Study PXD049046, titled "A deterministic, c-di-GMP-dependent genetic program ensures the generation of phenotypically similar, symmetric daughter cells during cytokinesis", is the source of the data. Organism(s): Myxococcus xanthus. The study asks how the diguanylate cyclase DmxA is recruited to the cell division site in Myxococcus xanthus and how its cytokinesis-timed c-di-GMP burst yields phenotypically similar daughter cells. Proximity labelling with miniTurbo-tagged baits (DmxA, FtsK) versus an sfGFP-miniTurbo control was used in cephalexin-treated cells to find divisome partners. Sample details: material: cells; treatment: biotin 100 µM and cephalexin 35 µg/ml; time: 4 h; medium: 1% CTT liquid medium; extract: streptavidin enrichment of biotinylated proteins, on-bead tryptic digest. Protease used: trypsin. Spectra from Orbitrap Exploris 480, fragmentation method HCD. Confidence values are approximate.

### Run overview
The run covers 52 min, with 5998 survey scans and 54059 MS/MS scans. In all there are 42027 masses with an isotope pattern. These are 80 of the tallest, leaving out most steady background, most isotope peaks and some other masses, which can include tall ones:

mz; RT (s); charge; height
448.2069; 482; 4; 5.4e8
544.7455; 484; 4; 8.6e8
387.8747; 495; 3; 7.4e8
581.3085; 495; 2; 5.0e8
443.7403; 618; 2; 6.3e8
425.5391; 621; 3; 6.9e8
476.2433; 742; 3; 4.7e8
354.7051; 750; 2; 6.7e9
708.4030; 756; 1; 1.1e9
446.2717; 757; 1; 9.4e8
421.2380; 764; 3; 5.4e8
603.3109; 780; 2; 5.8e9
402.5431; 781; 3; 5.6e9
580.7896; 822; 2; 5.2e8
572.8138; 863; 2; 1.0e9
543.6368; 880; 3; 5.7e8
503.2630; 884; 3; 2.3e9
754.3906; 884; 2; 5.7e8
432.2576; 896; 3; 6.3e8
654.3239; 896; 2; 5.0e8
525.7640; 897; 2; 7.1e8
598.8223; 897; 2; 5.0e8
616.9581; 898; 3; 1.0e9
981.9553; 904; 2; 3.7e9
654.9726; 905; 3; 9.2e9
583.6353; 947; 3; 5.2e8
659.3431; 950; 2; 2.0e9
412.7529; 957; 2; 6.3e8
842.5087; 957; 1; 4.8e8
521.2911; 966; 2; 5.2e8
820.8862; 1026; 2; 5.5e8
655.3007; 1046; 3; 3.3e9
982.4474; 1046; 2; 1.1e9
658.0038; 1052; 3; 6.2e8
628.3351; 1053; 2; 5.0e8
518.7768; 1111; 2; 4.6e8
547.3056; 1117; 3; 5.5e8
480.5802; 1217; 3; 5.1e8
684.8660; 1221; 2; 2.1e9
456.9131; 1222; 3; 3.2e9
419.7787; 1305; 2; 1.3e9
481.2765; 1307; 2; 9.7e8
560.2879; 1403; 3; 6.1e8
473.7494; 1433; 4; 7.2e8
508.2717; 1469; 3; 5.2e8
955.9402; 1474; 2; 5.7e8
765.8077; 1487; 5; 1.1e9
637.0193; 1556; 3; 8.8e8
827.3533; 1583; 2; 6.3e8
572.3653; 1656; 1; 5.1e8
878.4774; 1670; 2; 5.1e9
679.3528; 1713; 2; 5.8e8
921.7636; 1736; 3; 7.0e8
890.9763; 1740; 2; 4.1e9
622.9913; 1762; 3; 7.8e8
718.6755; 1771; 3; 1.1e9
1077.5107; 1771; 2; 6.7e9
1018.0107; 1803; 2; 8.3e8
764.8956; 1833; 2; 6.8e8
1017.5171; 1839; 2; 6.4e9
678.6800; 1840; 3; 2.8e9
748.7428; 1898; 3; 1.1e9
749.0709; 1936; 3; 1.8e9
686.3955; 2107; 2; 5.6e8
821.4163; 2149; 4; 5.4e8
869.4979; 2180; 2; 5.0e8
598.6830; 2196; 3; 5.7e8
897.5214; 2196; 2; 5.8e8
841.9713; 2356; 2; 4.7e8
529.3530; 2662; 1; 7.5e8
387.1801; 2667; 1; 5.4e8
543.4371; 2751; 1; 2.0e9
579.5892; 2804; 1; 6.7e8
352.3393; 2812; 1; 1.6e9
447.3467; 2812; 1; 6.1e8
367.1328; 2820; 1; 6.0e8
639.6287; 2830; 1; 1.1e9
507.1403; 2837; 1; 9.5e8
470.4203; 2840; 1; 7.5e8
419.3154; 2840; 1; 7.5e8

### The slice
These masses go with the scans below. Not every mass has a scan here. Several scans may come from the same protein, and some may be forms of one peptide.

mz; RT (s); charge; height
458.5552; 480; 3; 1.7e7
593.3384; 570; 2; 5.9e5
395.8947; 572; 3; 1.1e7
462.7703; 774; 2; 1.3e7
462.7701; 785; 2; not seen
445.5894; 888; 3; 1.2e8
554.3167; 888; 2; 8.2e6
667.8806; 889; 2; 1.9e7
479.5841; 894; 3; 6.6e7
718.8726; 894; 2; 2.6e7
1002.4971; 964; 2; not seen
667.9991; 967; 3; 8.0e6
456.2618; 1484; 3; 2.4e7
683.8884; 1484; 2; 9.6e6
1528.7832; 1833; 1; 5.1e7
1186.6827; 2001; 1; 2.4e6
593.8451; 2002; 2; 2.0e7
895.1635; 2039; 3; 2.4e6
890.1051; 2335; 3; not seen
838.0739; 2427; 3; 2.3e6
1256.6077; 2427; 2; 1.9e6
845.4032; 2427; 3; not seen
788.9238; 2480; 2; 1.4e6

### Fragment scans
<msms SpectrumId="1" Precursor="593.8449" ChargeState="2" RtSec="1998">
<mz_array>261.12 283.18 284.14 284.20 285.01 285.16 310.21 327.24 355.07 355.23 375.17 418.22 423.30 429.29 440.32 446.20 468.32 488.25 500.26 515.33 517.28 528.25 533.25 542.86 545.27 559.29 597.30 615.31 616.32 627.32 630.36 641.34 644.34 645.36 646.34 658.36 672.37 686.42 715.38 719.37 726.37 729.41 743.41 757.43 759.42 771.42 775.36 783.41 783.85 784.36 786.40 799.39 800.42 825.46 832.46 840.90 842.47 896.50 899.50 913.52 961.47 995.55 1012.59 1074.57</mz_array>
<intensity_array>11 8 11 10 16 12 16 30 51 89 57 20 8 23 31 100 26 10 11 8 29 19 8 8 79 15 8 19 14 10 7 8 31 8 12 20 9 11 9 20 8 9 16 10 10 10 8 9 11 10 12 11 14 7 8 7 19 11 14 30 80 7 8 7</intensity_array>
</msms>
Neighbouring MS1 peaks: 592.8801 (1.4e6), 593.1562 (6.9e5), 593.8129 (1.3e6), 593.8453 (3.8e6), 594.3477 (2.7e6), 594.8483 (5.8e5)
Matches: {"GIALLPYNAVVG": 0.90}
From: Small ribosomal subunit protein bS18 (rpsR, Q1D290)
Peak labels:
327.24 a4
355.23 b4
440.32 a5
468.32 b5
719.37 y7
825.46 b8-NH3
832.46 y8
842.47 b8
896.50 b9-NH3
913.52 b9
995.55 b10-NH3
1012.59 b10
Likely also present: RLEESPSPWVEDFLGTVPGKK (4+, m/z 593.56): y4 429.29, b5 615.31, y7 686.42, b7 799.39

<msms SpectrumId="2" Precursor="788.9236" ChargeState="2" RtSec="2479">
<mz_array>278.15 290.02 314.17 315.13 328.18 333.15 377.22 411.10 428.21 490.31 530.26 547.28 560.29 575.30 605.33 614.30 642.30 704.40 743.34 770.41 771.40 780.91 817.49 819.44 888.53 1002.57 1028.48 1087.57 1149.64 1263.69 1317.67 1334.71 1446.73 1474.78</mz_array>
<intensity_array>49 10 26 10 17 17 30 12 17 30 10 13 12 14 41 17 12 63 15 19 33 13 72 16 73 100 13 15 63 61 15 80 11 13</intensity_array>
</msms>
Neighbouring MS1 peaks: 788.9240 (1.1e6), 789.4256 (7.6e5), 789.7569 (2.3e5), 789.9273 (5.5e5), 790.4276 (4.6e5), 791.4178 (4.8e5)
Matches: {"LEANFNALVDLVMK": 0.99}
From: Large ribosomal subunit protein uL1 (rplA, Q1D7U6)
Peak labels:
278.15 y2
314.17 b3
315.13 int EAN
328.18 int LVD
333.15 int ANF
377.22 y3
428.21 b4
490.31 y4
605.33 y5
704.40 y6
743.34 b7-NH3
817.49 y7
888.53 y8
1002.57 y9
1149.64 y10
1263.69 y11
1334.71 y12
1446.73 y13-NH3

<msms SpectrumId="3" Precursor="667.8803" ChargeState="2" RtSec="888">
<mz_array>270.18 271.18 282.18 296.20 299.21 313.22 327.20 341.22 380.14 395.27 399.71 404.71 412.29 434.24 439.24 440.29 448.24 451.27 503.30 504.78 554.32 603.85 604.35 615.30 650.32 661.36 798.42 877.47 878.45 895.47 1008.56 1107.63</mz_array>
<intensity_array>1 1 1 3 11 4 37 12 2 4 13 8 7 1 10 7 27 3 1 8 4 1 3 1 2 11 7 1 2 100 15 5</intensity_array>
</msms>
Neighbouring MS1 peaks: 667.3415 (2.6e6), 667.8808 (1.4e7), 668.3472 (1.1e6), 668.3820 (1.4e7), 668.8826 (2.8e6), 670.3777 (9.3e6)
Matches: {"GAVVLPHGTGATVR": 0.99}
From: Large ribosomal subunit protein uL1 (rplA, Q1D7U6)
Peak labels:
270.18 int AVV
299.21 a4
327.20 b4
399.71 y8^2
412.29 a5
439.24 y9-H2O^2
440.29 b5
448.24 y9^2
503.30 y5
504.78 y10^2
554.32 y11^2
603.85 y12^2
604.35 y6
661.36 y7
798.42 y8
877.47 y9-H2O
878.45 y9-NH3
895.47 y9
1008.56 y10
1107.63 y11

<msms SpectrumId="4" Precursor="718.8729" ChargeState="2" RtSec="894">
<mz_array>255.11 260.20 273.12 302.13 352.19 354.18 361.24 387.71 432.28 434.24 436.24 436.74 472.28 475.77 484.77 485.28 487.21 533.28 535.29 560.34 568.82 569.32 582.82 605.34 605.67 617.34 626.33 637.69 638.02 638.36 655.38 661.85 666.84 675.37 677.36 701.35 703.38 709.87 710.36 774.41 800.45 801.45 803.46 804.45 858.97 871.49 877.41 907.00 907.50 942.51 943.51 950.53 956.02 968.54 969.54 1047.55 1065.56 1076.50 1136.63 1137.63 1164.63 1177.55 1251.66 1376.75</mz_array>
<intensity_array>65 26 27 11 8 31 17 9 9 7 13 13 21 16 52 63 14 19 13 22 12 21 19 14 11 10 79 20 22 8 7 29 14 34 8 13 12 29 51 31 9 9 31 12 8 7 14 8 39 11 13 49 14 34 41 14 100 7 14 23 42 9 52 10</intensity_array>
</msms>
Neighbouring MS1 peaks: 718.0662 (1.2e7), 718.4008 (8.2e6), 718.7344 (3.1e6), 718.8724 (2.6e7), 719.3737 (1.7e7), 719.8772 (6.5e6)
Matches: {"NASVDFKDQATLK": 0.99}
From: Small ribosomal subunit protein bS18 (rpsR, Q1D290)
Peak labels:
255.11 b3-H2O
260.20 y2
273.12 b3
302.13 int SVD
354.18 b4-H2O
361.24 y3
432.28 y4
475.77 y8^2
487.21 b5
533.28 y9^2
560.34 y5
582.82 y10^2
626.33 y11^2
661.85 y12^2
675.37 y6
709.87 prec-H2O^2
710.36 prec-NH3^2
803.46 y7
877.41 b8
950.53 y8
1047.55 y9-H2O
1065.56 y9
1076.50 b10
1164.63 y10
1177.55 b11
1251.66 y11

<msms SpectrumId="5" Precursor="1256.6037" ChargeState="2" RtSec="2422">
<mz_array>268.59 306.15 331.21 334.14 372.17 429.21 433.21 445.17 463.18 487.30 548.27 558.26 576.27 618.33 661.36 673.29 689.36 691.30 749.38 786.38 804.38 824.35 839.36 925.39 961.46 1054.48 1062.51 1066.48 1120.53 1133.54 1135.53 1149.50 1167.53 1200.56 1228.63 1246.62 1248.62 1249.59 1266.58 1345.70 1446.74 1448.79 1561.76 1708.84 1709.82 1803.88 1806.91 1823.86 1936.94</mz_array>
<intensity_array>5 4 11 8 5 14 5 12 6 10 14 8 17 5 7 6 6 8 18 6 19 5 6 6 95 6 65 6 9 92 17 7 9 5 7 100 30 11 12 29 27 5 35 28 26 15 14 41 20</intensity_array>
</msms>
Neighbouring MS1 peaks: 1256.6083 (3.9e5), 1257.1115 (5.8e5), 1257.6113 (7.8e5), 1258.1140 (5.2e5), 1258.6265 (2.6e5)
Matches: {"IEEGFLDFDTVIATPDMMGVVGR": 0.99}
From: Large ribosomal subunit protein uL1 (rplA, Q1D7U6)
Peak labels:
331.21 y3
334.14 int EGF
372.17 b3
433.21 int GFLD
445.17 int TPDM
463.18 int EEGF
487.30 y5
548.27 a5
558.26 b5-H2O
576.27 b5
618.33 y6
661.36 a6
689.36 b6
749.38 y7
786.38 b7-H2O
804.38 b7
961.46 y9
1062.51 y10
1066.48 b9
1133.54 y11
1135.53 y21^2
1149.50 b10-H2O
1167.53 b10
1228.63 y12-H2O
1246.62 y12
1266.58 b11
1345.70 y13
1446.74 y14
1561.76 y15
1708.84 y16
1823.86 y17
1936.94 y18

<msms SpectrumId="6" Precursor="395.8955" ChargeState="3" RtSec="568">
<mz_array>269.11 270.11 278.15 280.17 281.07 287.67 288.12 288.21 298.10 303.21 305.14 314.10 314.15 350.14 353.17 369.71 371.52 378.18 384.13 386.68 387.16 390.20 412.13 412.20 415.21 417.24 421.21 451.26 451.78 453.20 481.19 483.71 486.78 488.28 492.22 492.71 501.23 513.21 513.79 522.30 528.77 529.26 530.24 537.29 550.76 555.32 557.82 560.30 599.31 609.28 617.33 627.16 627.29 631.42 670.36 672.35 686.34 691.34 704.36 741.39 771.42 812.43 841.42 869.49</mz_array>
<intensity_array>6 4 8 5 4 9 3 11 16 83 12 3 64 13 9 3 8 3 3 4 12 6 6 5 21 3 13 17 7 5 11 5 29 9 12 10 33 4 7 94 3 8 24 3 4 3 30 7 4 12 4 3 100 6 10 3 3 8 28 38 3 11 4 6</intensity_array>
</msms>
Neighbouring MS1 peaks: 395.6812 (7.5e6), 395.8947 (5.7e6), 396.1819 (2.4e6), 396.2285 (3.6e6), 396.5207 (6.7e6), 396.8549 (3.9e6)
Matches: {"AAAALVDRDKR": 0.99}
From: Large ribosomal subunit protein uL1 (rplA, Q1D7U6)
Peak labels:
287.67 y4^2
303.21 y2
387.16 int DRD
451.26 y7^2
486.78 y8^2
513.79 y9-NH3^2
522.30 y9^2
557.82 y10^2
771.42 y6-NH3
Likely also present: SVC[+57.0215]HSEAELR (3+, m/z 396.52): y3 417.24, y4 488.28, y5 617.33, y6 704.36, y7 841.42

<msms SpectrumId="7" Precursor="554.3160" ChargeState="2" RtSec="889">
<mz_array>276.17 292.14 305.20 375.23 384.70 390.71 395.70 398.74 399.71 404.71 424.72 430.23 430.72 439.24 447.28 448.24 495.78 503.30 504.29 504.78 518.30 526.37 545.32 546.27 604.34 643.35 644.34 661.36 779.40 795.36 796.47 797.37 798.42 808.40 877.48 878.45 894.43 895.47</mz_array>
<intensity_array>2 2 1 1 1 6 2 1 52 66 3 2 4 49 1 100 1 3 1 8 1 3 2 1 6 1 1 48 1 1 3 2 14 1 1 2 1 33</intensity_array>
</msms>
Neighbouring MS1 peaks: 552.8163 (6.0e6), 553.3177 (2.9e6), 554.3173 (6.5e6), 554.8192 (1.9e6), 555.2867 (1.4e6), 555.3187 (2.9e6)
Relative to scan 3, the neutral mass is about 227.13 Da lighter. The two peak together, so the shorter may have broken off the longer in the ion source. Shared peaks include that scan's y5, y6, y7, y8, y8^2, y9, y9^2 and y10^2.
Matches: {"VLPHGTGATVR": 0.99}
From: Large ribosomal subunit protein uL1 (rplA, Q1D7U6)
Peak labels:
292.14 int PHG
390.71 y8-H2O^2
399.71 y8^2
439.24 y9-H2O^2
447.28 b4
448.24 y9^2
495.78 y10-H2O^2
503.30 y5
504.29 b5
504.78 y10^2
545.32 prec-H2O^2
604.34 y6
643.35 y7-H2O
644.34 y7-NH3
661.36 y7
798.42 y8
878.45 y9-NH3
895.47 y9

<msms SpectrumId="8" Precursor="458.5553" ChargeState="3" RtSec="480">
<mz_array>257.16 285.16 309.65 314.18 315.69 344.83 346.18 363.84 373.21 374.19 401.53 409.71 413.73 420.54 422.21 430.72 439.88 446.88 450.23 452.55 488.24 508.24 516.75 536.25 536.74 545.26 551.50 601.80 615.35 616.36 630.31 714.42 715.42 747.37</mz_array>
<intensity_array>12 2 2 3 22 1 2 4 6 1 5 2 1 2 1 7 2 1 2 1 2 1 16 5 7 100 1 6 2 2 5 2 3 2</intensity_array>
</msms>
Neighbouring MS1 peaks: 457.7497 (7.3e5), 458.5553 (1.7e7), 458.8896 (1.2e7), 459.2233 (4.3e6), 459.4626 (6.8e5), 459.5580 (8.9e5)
Matches: {"GGGLGGDDDKRGGGR": 0.99}
From: Small ribosomal subunit protein bS18 (rpsR, Q1D290)
Peak labels:
257.16 a4
285.16 b4
315.69 y6^2
346.18 y4
373.21 y7^2
401.53 y12^3
420.54 y13^3
422.21 y8-NH3^2
430.72 y8^2
452.55 prec-H2O^3
488.24 y9^2
508.24 y10-NH3^2
516.75 y10^2
536.25 y11-H2O^2
536.74 y11-NH3^2
545.26 y11^2
601.80 y12^2
630.31 y13^2

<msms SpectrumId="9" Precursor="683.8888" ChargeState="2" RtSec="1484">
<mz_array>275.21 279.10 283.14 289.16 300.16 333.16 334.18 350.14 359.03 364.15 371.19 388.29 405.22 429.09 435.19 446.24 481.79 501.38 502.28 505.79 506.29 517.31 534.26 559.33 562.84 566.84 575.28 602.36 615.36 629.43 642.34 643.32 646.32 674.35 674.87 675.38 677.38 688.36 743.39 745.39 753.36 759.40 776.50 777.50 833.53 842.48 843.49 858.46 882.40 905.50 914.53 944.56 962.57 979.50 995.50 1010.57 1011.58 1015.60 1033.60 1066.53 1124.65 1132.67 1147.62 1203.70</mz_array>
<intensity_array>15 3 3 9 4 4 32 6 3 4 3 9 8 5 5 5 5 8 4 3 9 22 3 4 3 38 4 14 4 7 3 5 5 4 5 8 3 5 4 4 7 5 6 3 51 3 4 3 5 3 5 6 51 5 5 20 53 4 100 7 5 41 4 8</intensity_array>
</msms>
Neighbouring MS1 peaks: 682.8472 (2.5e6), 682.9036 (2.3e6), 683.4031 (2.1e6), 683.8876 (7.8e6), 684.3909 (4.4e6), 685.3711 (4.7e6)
Matches: {"YAVAEGFQLLKK": 0.99}
From: Large ribosomal subunit protein uL1 (rplA, Q1D7U6)
Peak labels:
275.21 y2
300.16 int VAE
333.16 int GFQ
334.18 b3
371.19 int AVAE
388.29 y3
405.22 b4
446.24 int GFQL
481.79 y8^2
501.38 y4
517.31 y9^2
534.26 b5
566.84 y10^2
602.36 y11^2
629.43 y5
675.38 prec-NH3^2
776.50 y6
833.53 y7
944.56 y8-H2O
962.57 y8
979.50 b9
1015.60 y9-H2O
1033.60 y9
1132.67 y10
1203.70 y11

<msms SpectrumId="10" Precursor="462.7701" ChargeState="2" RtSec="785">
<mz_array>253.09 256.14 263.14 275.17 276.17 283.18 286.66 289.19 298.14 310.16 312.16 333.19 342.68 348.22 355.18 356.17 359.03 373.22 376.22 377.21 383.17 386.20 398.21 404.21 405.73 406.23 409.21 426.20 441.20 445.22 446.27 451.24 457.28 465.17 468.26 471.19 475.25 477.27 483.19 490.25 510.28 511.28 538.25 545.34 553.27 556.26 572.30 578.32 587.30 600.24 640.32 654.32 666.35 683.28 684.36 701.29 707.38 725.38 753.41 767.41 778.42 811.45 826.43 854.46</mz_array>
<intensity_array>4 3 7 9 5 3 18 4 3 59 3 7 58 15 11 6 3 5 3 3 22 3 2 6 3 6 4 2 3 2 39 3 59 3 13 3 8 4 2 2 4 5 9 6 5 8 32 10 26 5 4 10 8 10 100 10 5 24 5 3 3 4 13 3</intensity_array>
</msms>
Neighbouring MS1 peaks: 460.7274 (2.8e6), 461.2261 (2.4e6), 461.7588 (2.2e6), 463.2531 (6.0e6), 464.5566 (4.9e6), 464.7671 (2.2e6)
Matches: {"LK[+226.0776]PAAAK": 0.40, "something else": 0.60}
From: Large ribosomal subunit protein uL1 (rplA, Q1D7U6), if the peptide is right
Peak labels:
406.23 y6^2
451.24 b2-NH3
457.28 y5
468.26 b2
707.38 b5
778.42 b6
811.45 y6

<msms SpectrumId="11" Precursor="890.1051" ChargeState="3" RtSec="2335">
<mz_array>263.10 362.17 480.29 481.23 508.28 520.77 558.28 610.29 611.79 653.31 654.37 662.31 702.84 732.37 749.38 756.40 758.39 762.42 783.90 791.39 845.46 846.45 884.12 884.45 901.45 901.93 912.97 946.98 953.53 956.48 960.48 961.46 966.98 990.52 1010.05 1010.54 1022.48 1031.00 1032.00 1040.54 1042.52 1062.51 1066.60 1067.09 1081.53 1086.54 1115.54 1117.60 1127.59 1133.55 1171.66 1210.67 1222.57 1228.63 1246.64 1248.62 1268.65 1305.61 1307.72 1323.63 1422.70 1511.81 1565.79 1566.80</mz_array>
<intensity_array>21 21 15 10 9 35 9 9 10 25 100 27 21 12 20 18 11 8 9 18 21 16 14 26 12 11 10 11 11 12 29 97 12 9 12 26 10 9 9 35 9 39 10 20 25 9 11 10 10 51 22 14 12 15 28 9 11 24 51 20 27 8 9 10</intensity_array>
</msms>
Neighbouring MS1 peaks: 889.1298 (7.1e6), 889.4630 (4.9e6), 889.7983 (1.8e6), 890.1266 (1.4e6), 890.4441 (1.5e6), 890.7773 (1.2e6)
Relative to scan 5, this peptide measures about 156.10 Da heavier. The peaks in common include that scan's y7, y9, y10, y11 and y12. Moved by the same mass: scan 5's b5 to 732.37 (b6 here), b6 to 845.46 (b7 here), b7 to 960.48 (b8 here), b9 to 1222.57 (b10 here), b10 to 1323.63 (b11 here).
Matches: {"RIEEGFLDFDTVIATPDMMGVVGR": 0.90}
From: Large ribosomal subunit protein uL1 (rplA, Q1D7U6)
Peak labels:
263.10 int DF
481.23 y9^2
558.28 y11-H2O^2
611.79 b10^2
653.31 b11-H2O^2
662.31 b11^2
702.84 b12-H2O^2
732.37 b6
749.38 y7
845.46 b7
884.12 prec-H2O^3
884.45 prec-NH3^3
960.48 b8
961.46 y9
1042.52 y19^2
1062.51 y10
1115.54 y11-H2O
1133.55 y11
1222.57 b10
1228.63 y12-H2O
1246.64 y12
1305.61 b11-H2O
1323.63 b11
1422.70 b12

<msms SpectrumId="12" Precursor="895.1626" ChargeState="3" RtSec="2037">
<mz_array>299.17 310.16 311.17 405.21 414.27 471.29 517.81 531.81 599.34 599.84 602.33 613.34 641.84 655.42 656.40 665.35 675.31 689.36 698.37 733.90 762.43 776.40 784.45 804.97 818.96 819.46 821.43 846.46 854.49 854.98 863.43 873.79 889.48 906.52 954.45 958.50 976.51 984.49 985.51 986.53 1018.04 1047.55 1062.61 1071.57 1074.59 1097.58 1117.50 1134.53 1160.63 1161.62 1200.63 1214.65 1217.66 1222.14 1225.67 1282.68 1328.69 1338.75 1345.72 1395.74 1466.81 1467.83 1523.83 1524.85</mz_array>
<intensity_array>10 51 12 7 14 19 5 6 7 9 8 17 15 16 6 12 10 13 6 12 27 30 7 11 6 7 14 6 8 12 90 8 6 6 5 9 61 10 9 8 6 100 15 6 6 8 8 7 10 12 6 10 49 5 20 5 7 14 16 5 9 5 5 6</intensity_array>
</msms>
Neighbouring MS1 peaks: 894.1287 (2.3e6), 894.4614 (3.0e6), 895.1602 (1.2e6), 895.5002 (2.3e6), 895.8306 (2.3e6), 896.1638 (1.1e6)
Matches: {"LKPAAAK[+226.0776]GVYLQGIAISSSMGPGIK": 0.70, "LK[+226.0776]PAAAKGVYLQGIAISSSMGPGIK": 0.15}
Too few site-determining ions to place the modification firmly.
From: Large ribosomal subunit protein uL1 (rplA, Q1D7U6)
Peak labels (best match):
299.17 int LQG
405.21 int YLQ
414.27 y4
471.29 y5
531.81 b9^2
602.33 y6
613.34 b10^2
665.35 int PAAAK[+226.0776]
689.36 y7
733.90 b12^2
762.43 b13^2
776.40 y8
818.96 b14^2
819.46 b14^2 13C
854.49 b15^2
854.98 b15^2 13C
863.43 y9
889.48 y18^2
906.52 b7
958.50 y10-H2O
976.51 y10
1047.55 y11
1062.61 b9
1160.63 y12
1200.63 y13-NH3
1217.66 y13
1225.67 b10
1328.69 y14-NH3
1338.75 b11
1345.72 y14
1466.81 b12
1523.83 b13

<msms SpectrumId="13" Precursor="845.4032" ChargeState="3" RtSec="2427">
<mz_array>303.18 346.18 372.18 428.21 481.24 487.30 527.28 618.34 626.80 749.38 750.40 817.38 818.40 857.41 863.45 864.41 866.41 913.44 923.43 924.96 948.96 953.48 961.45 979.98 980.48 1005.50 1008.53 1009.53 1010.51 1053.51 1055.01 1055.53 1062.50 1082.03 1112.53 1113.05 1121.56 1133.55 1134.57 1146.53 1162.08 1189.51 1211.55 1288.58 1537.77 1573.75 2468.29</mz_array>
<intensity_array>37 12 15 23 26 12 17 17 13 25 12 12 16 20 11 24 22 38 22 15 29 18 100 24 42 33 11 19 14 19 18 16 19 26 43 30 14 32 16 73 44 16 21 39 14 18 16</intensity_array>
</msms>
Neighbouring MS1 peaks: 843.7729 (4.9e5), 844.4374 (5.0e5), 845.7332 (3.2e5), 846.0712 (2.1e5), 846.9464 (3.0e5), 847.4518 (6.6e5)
Against scan 5, the neutral mass is about 21.99 Da heavier. Recurring here: scan 5's b3, y5, y6, y7, y9, y10 and y11. Shifted by that mass, divided by the ion's charge: scan 5's b10 to 1189.51, b11 to 1288.58, y21^2 to 1146.53.
Matches: {"IEEGFLDFDTVIATPDMMGVVGR with a sodium ion in place of a proton (+21.982 Da) (unlocalised)": 0.90}
From: Large ribosomal subunit protein uL1 (rplA, Q1D7U6)
Peak labels:
372.18 b3
481.24 y9^2
487.30 y5
618.34 y6
749.38 y7
864.41 y8
923.43 y17^2
961.45 y9
979.98 y18^2
980.48 y18^2 13C
1053.51 y19^2
1062.50 y10
1082.03 y20^2
1133.55 y11
1146.53 y21^2
1189.51 b10
1288.58 b11
1573.75 b14

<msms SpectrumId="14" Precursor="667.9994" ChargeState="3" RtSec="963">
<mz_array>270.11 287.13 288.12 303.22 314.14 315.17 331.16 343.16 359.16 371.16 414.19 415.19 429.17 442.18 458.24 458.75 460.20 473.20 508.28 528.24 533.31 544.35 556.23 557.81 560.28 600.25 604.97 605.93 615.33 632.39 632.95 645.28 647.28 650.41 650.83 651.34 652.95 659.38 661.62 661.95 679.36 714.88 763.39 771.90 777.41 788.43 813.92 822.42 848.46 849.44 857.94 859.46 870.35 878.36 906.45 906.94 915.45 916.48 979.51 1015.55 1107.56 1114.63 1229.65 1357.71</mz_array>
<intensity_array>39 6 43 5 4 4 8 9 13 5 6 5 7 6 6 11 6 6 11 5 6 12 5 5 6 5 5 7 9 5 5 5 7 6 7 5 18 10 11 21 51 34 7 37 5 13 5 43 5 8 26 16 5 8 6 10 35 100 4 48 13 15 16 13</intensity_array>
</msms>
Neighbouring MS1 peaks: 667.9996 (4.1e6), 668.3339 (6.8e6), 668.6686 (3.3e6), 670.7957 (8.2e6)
Matches: {"ATDATNAGADVVGAEDLQKR": 0.99}
From: Large ribosomal subunit protein uL1 (rplA, Q1D7U6)
Peak labels:
270.11 b3-H2O
287.13 int ATN
288.12 b3
303.22 y2
314.14 int NAGA
331.16 a4
343.16 int GADV
359.16 b4
458.75 y8^2
460.20 b5
508.28 y9^2
544.35 y4
556.23 b6-H2O
557.81 y10^2
615.33 y11^2
645.28 b7
659.38 y5
679.36 y13^2
714.88 y14^2
763.39 y15-NH3^2
771.90 y15^2
788.43 y6
822.42 y16^2
857.94 y17^2
859.46 y7
870.35 b10-H2O
906.45 y18-H2O^2
906.94 y18-NH3^2
915.45 y18^2
916.48 y8
1015.55 y9
1114.63 y10
1229.65 y11
1357.71 y13

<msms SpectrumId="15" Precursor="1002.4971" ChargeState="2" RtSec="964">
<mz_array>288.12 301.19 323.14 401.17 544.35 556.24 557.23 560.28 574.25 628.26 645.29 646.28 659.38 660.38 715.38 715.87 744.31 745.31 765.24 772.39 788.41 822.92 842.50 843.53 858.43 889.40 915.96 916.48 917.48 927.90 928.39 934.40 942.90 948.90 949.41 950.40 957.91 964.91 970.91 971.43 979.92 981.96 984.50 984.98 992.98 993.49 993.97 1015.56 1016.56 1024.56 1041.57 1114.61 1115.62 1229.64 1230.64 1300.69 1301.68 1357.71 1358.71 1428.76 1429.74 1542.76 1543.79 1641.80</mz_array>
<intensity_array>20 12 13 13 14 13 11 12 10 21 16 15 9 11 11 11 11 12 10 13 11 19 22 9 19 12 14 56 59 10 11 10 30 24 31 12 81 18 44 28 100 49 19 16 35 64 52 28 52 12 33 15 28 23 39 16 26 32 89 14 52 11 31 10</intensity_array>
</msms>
Matches: {"ATDATNAGADVVGAEDLQKR as its M+2 isotope": 0.95}
From: Large ribosomal subunit protein uL1 (rplA, Q1D7U6)
Peak labels:
288.12 b3
544.35 y4
556.24 b6-H2O
574.25 b6
628.26 b7-NH3
645.29 b7
659.38 y5
660.38 y5 13C
788.41 y6
916.48 y8
917.48 y8 13C
992.98 prec-NH3^2
993.49 prec-NH3^2 13C
1015.56 y9
1016.56 y9 13C
1114.61 y10
1229.64 y11
1230.64 y11 13C
1300.69 y12
1301.68 y12 13C
1357.71 y13
1358.71 y13 13C
1428.76 y14
1542.76 y15

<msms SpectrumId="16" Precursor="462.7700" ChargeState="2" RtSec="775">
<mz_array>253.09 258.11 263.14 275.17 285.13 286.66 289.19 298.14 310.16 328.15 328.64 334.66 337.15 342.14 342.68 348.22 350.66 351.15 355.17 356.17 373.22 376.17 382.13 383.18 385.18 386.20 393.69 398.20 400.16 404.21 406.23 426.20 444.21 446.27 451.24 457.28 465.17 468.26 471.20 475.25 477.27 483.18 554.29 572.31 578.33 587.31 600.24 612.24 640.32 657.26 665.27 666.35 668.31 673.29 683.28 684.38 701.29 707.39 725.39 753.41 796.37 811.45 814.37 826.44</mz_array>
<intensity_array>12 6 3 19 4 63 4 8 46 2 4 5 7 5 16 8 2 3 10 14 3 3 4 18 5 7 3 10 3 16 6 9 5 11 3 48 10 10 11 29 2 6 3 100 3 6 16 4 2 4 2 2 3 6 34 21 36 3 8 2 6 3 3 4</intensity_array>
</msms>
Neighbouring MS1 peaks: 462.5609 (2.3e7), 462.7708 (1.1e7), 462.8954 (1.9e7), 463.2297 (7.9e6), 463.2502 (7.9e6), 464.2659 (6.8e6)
Matches: {"LK[+226.0776]PAAAK": 0.40, "something else": 0.60}
From: Large ribosomal subunit protein uL1 (rplA, Q1D7U6), if the peptide is right
Peak labels:
289.19 y3
406.23 y6^2
451.24 b2-NH3
457.28 y5
468.26 b2
707.39 b5
811.45 y6

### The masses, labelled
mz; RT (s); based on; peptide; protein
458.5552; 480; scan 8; GGGLGGDDDKRGGGR; rpsR
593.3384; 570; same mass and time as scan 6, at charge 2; AAAALVDRDKR; rplA
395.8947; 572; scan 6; AAAALVDRDKR; rplA
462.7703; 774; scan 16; LK[+226.0776]PAAAK (only a guess); rplA, if the peptide is right
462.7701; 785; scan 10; LK[+226.0776]PAAAK (only a guess); rplA, if the peptide is right
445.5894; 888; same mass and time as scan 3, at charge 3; GAVVLPHGTGATVR; rplA
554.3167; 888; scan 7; VLPHGTGATVR; rplA
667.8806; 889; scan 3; GAVVLPHGTGATVR; rplA
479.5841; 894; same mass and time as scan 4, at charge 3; NASVDFKDQATLK; rpsR
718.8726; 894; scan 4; NASVDFKDQATLK; rpsR
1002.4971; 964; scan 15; ATDATNAGADVVGAEDLQKR as its M+2 isotope; rplA
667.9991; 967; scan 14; ATDATNAGADVVGAEDLQKR; rplA
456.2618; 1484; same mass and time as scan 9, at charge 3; YAVAEGFQLLKK; rplA
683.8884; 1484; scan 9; YAVAEGFQLLKK; rplA
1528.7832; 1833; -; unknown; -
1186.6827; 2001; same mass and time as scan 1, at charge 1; GIALLPYNAVVG; rpsR
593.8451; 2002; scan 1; GIALLPYNAVVG; rpsR
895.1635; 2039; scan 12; LKPAAAK[+226.0776]GVYLQGIAISSSMGPGIK (site uncertain); rplA
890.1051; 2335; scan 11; RIEEGFLDFDTVIATPDMMGVVGR; rplA
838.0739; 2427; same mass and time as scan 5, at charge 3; IEEGFLDFDTVIATPDMMGVVGR; rplA
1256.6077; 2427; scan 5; IEEGFLDFDTVIATPDMMGVVGR; rplA
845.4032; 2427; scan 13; IEEGFLDFDTVIATPDMMGVVGR with a sodium ion in place of a proton (+21.982 Da); the site is not settled; rplA
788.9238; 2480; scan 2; LEANFNALVDLVMK; rplA

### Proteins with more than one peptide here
- Scans 1, 4 and 8: 3 peptides of Small ribosomal subunit protein bS18 (rpsR, Q1D290). These scans cover residues 45-59, 74-86 and 120-131 of its 131 residues.
- Scans 2, 3, 5, 6, 7, 9, 11, 12, 13, 14 and 15: 9 peptides of Large ribosomal subunit protein uL1 (rplA, Q1D7U6). These scans cover residues 10-32, 64-77, 87-129 and 188-226 of its 237 residues. Scans 10 and 16 may belong here too.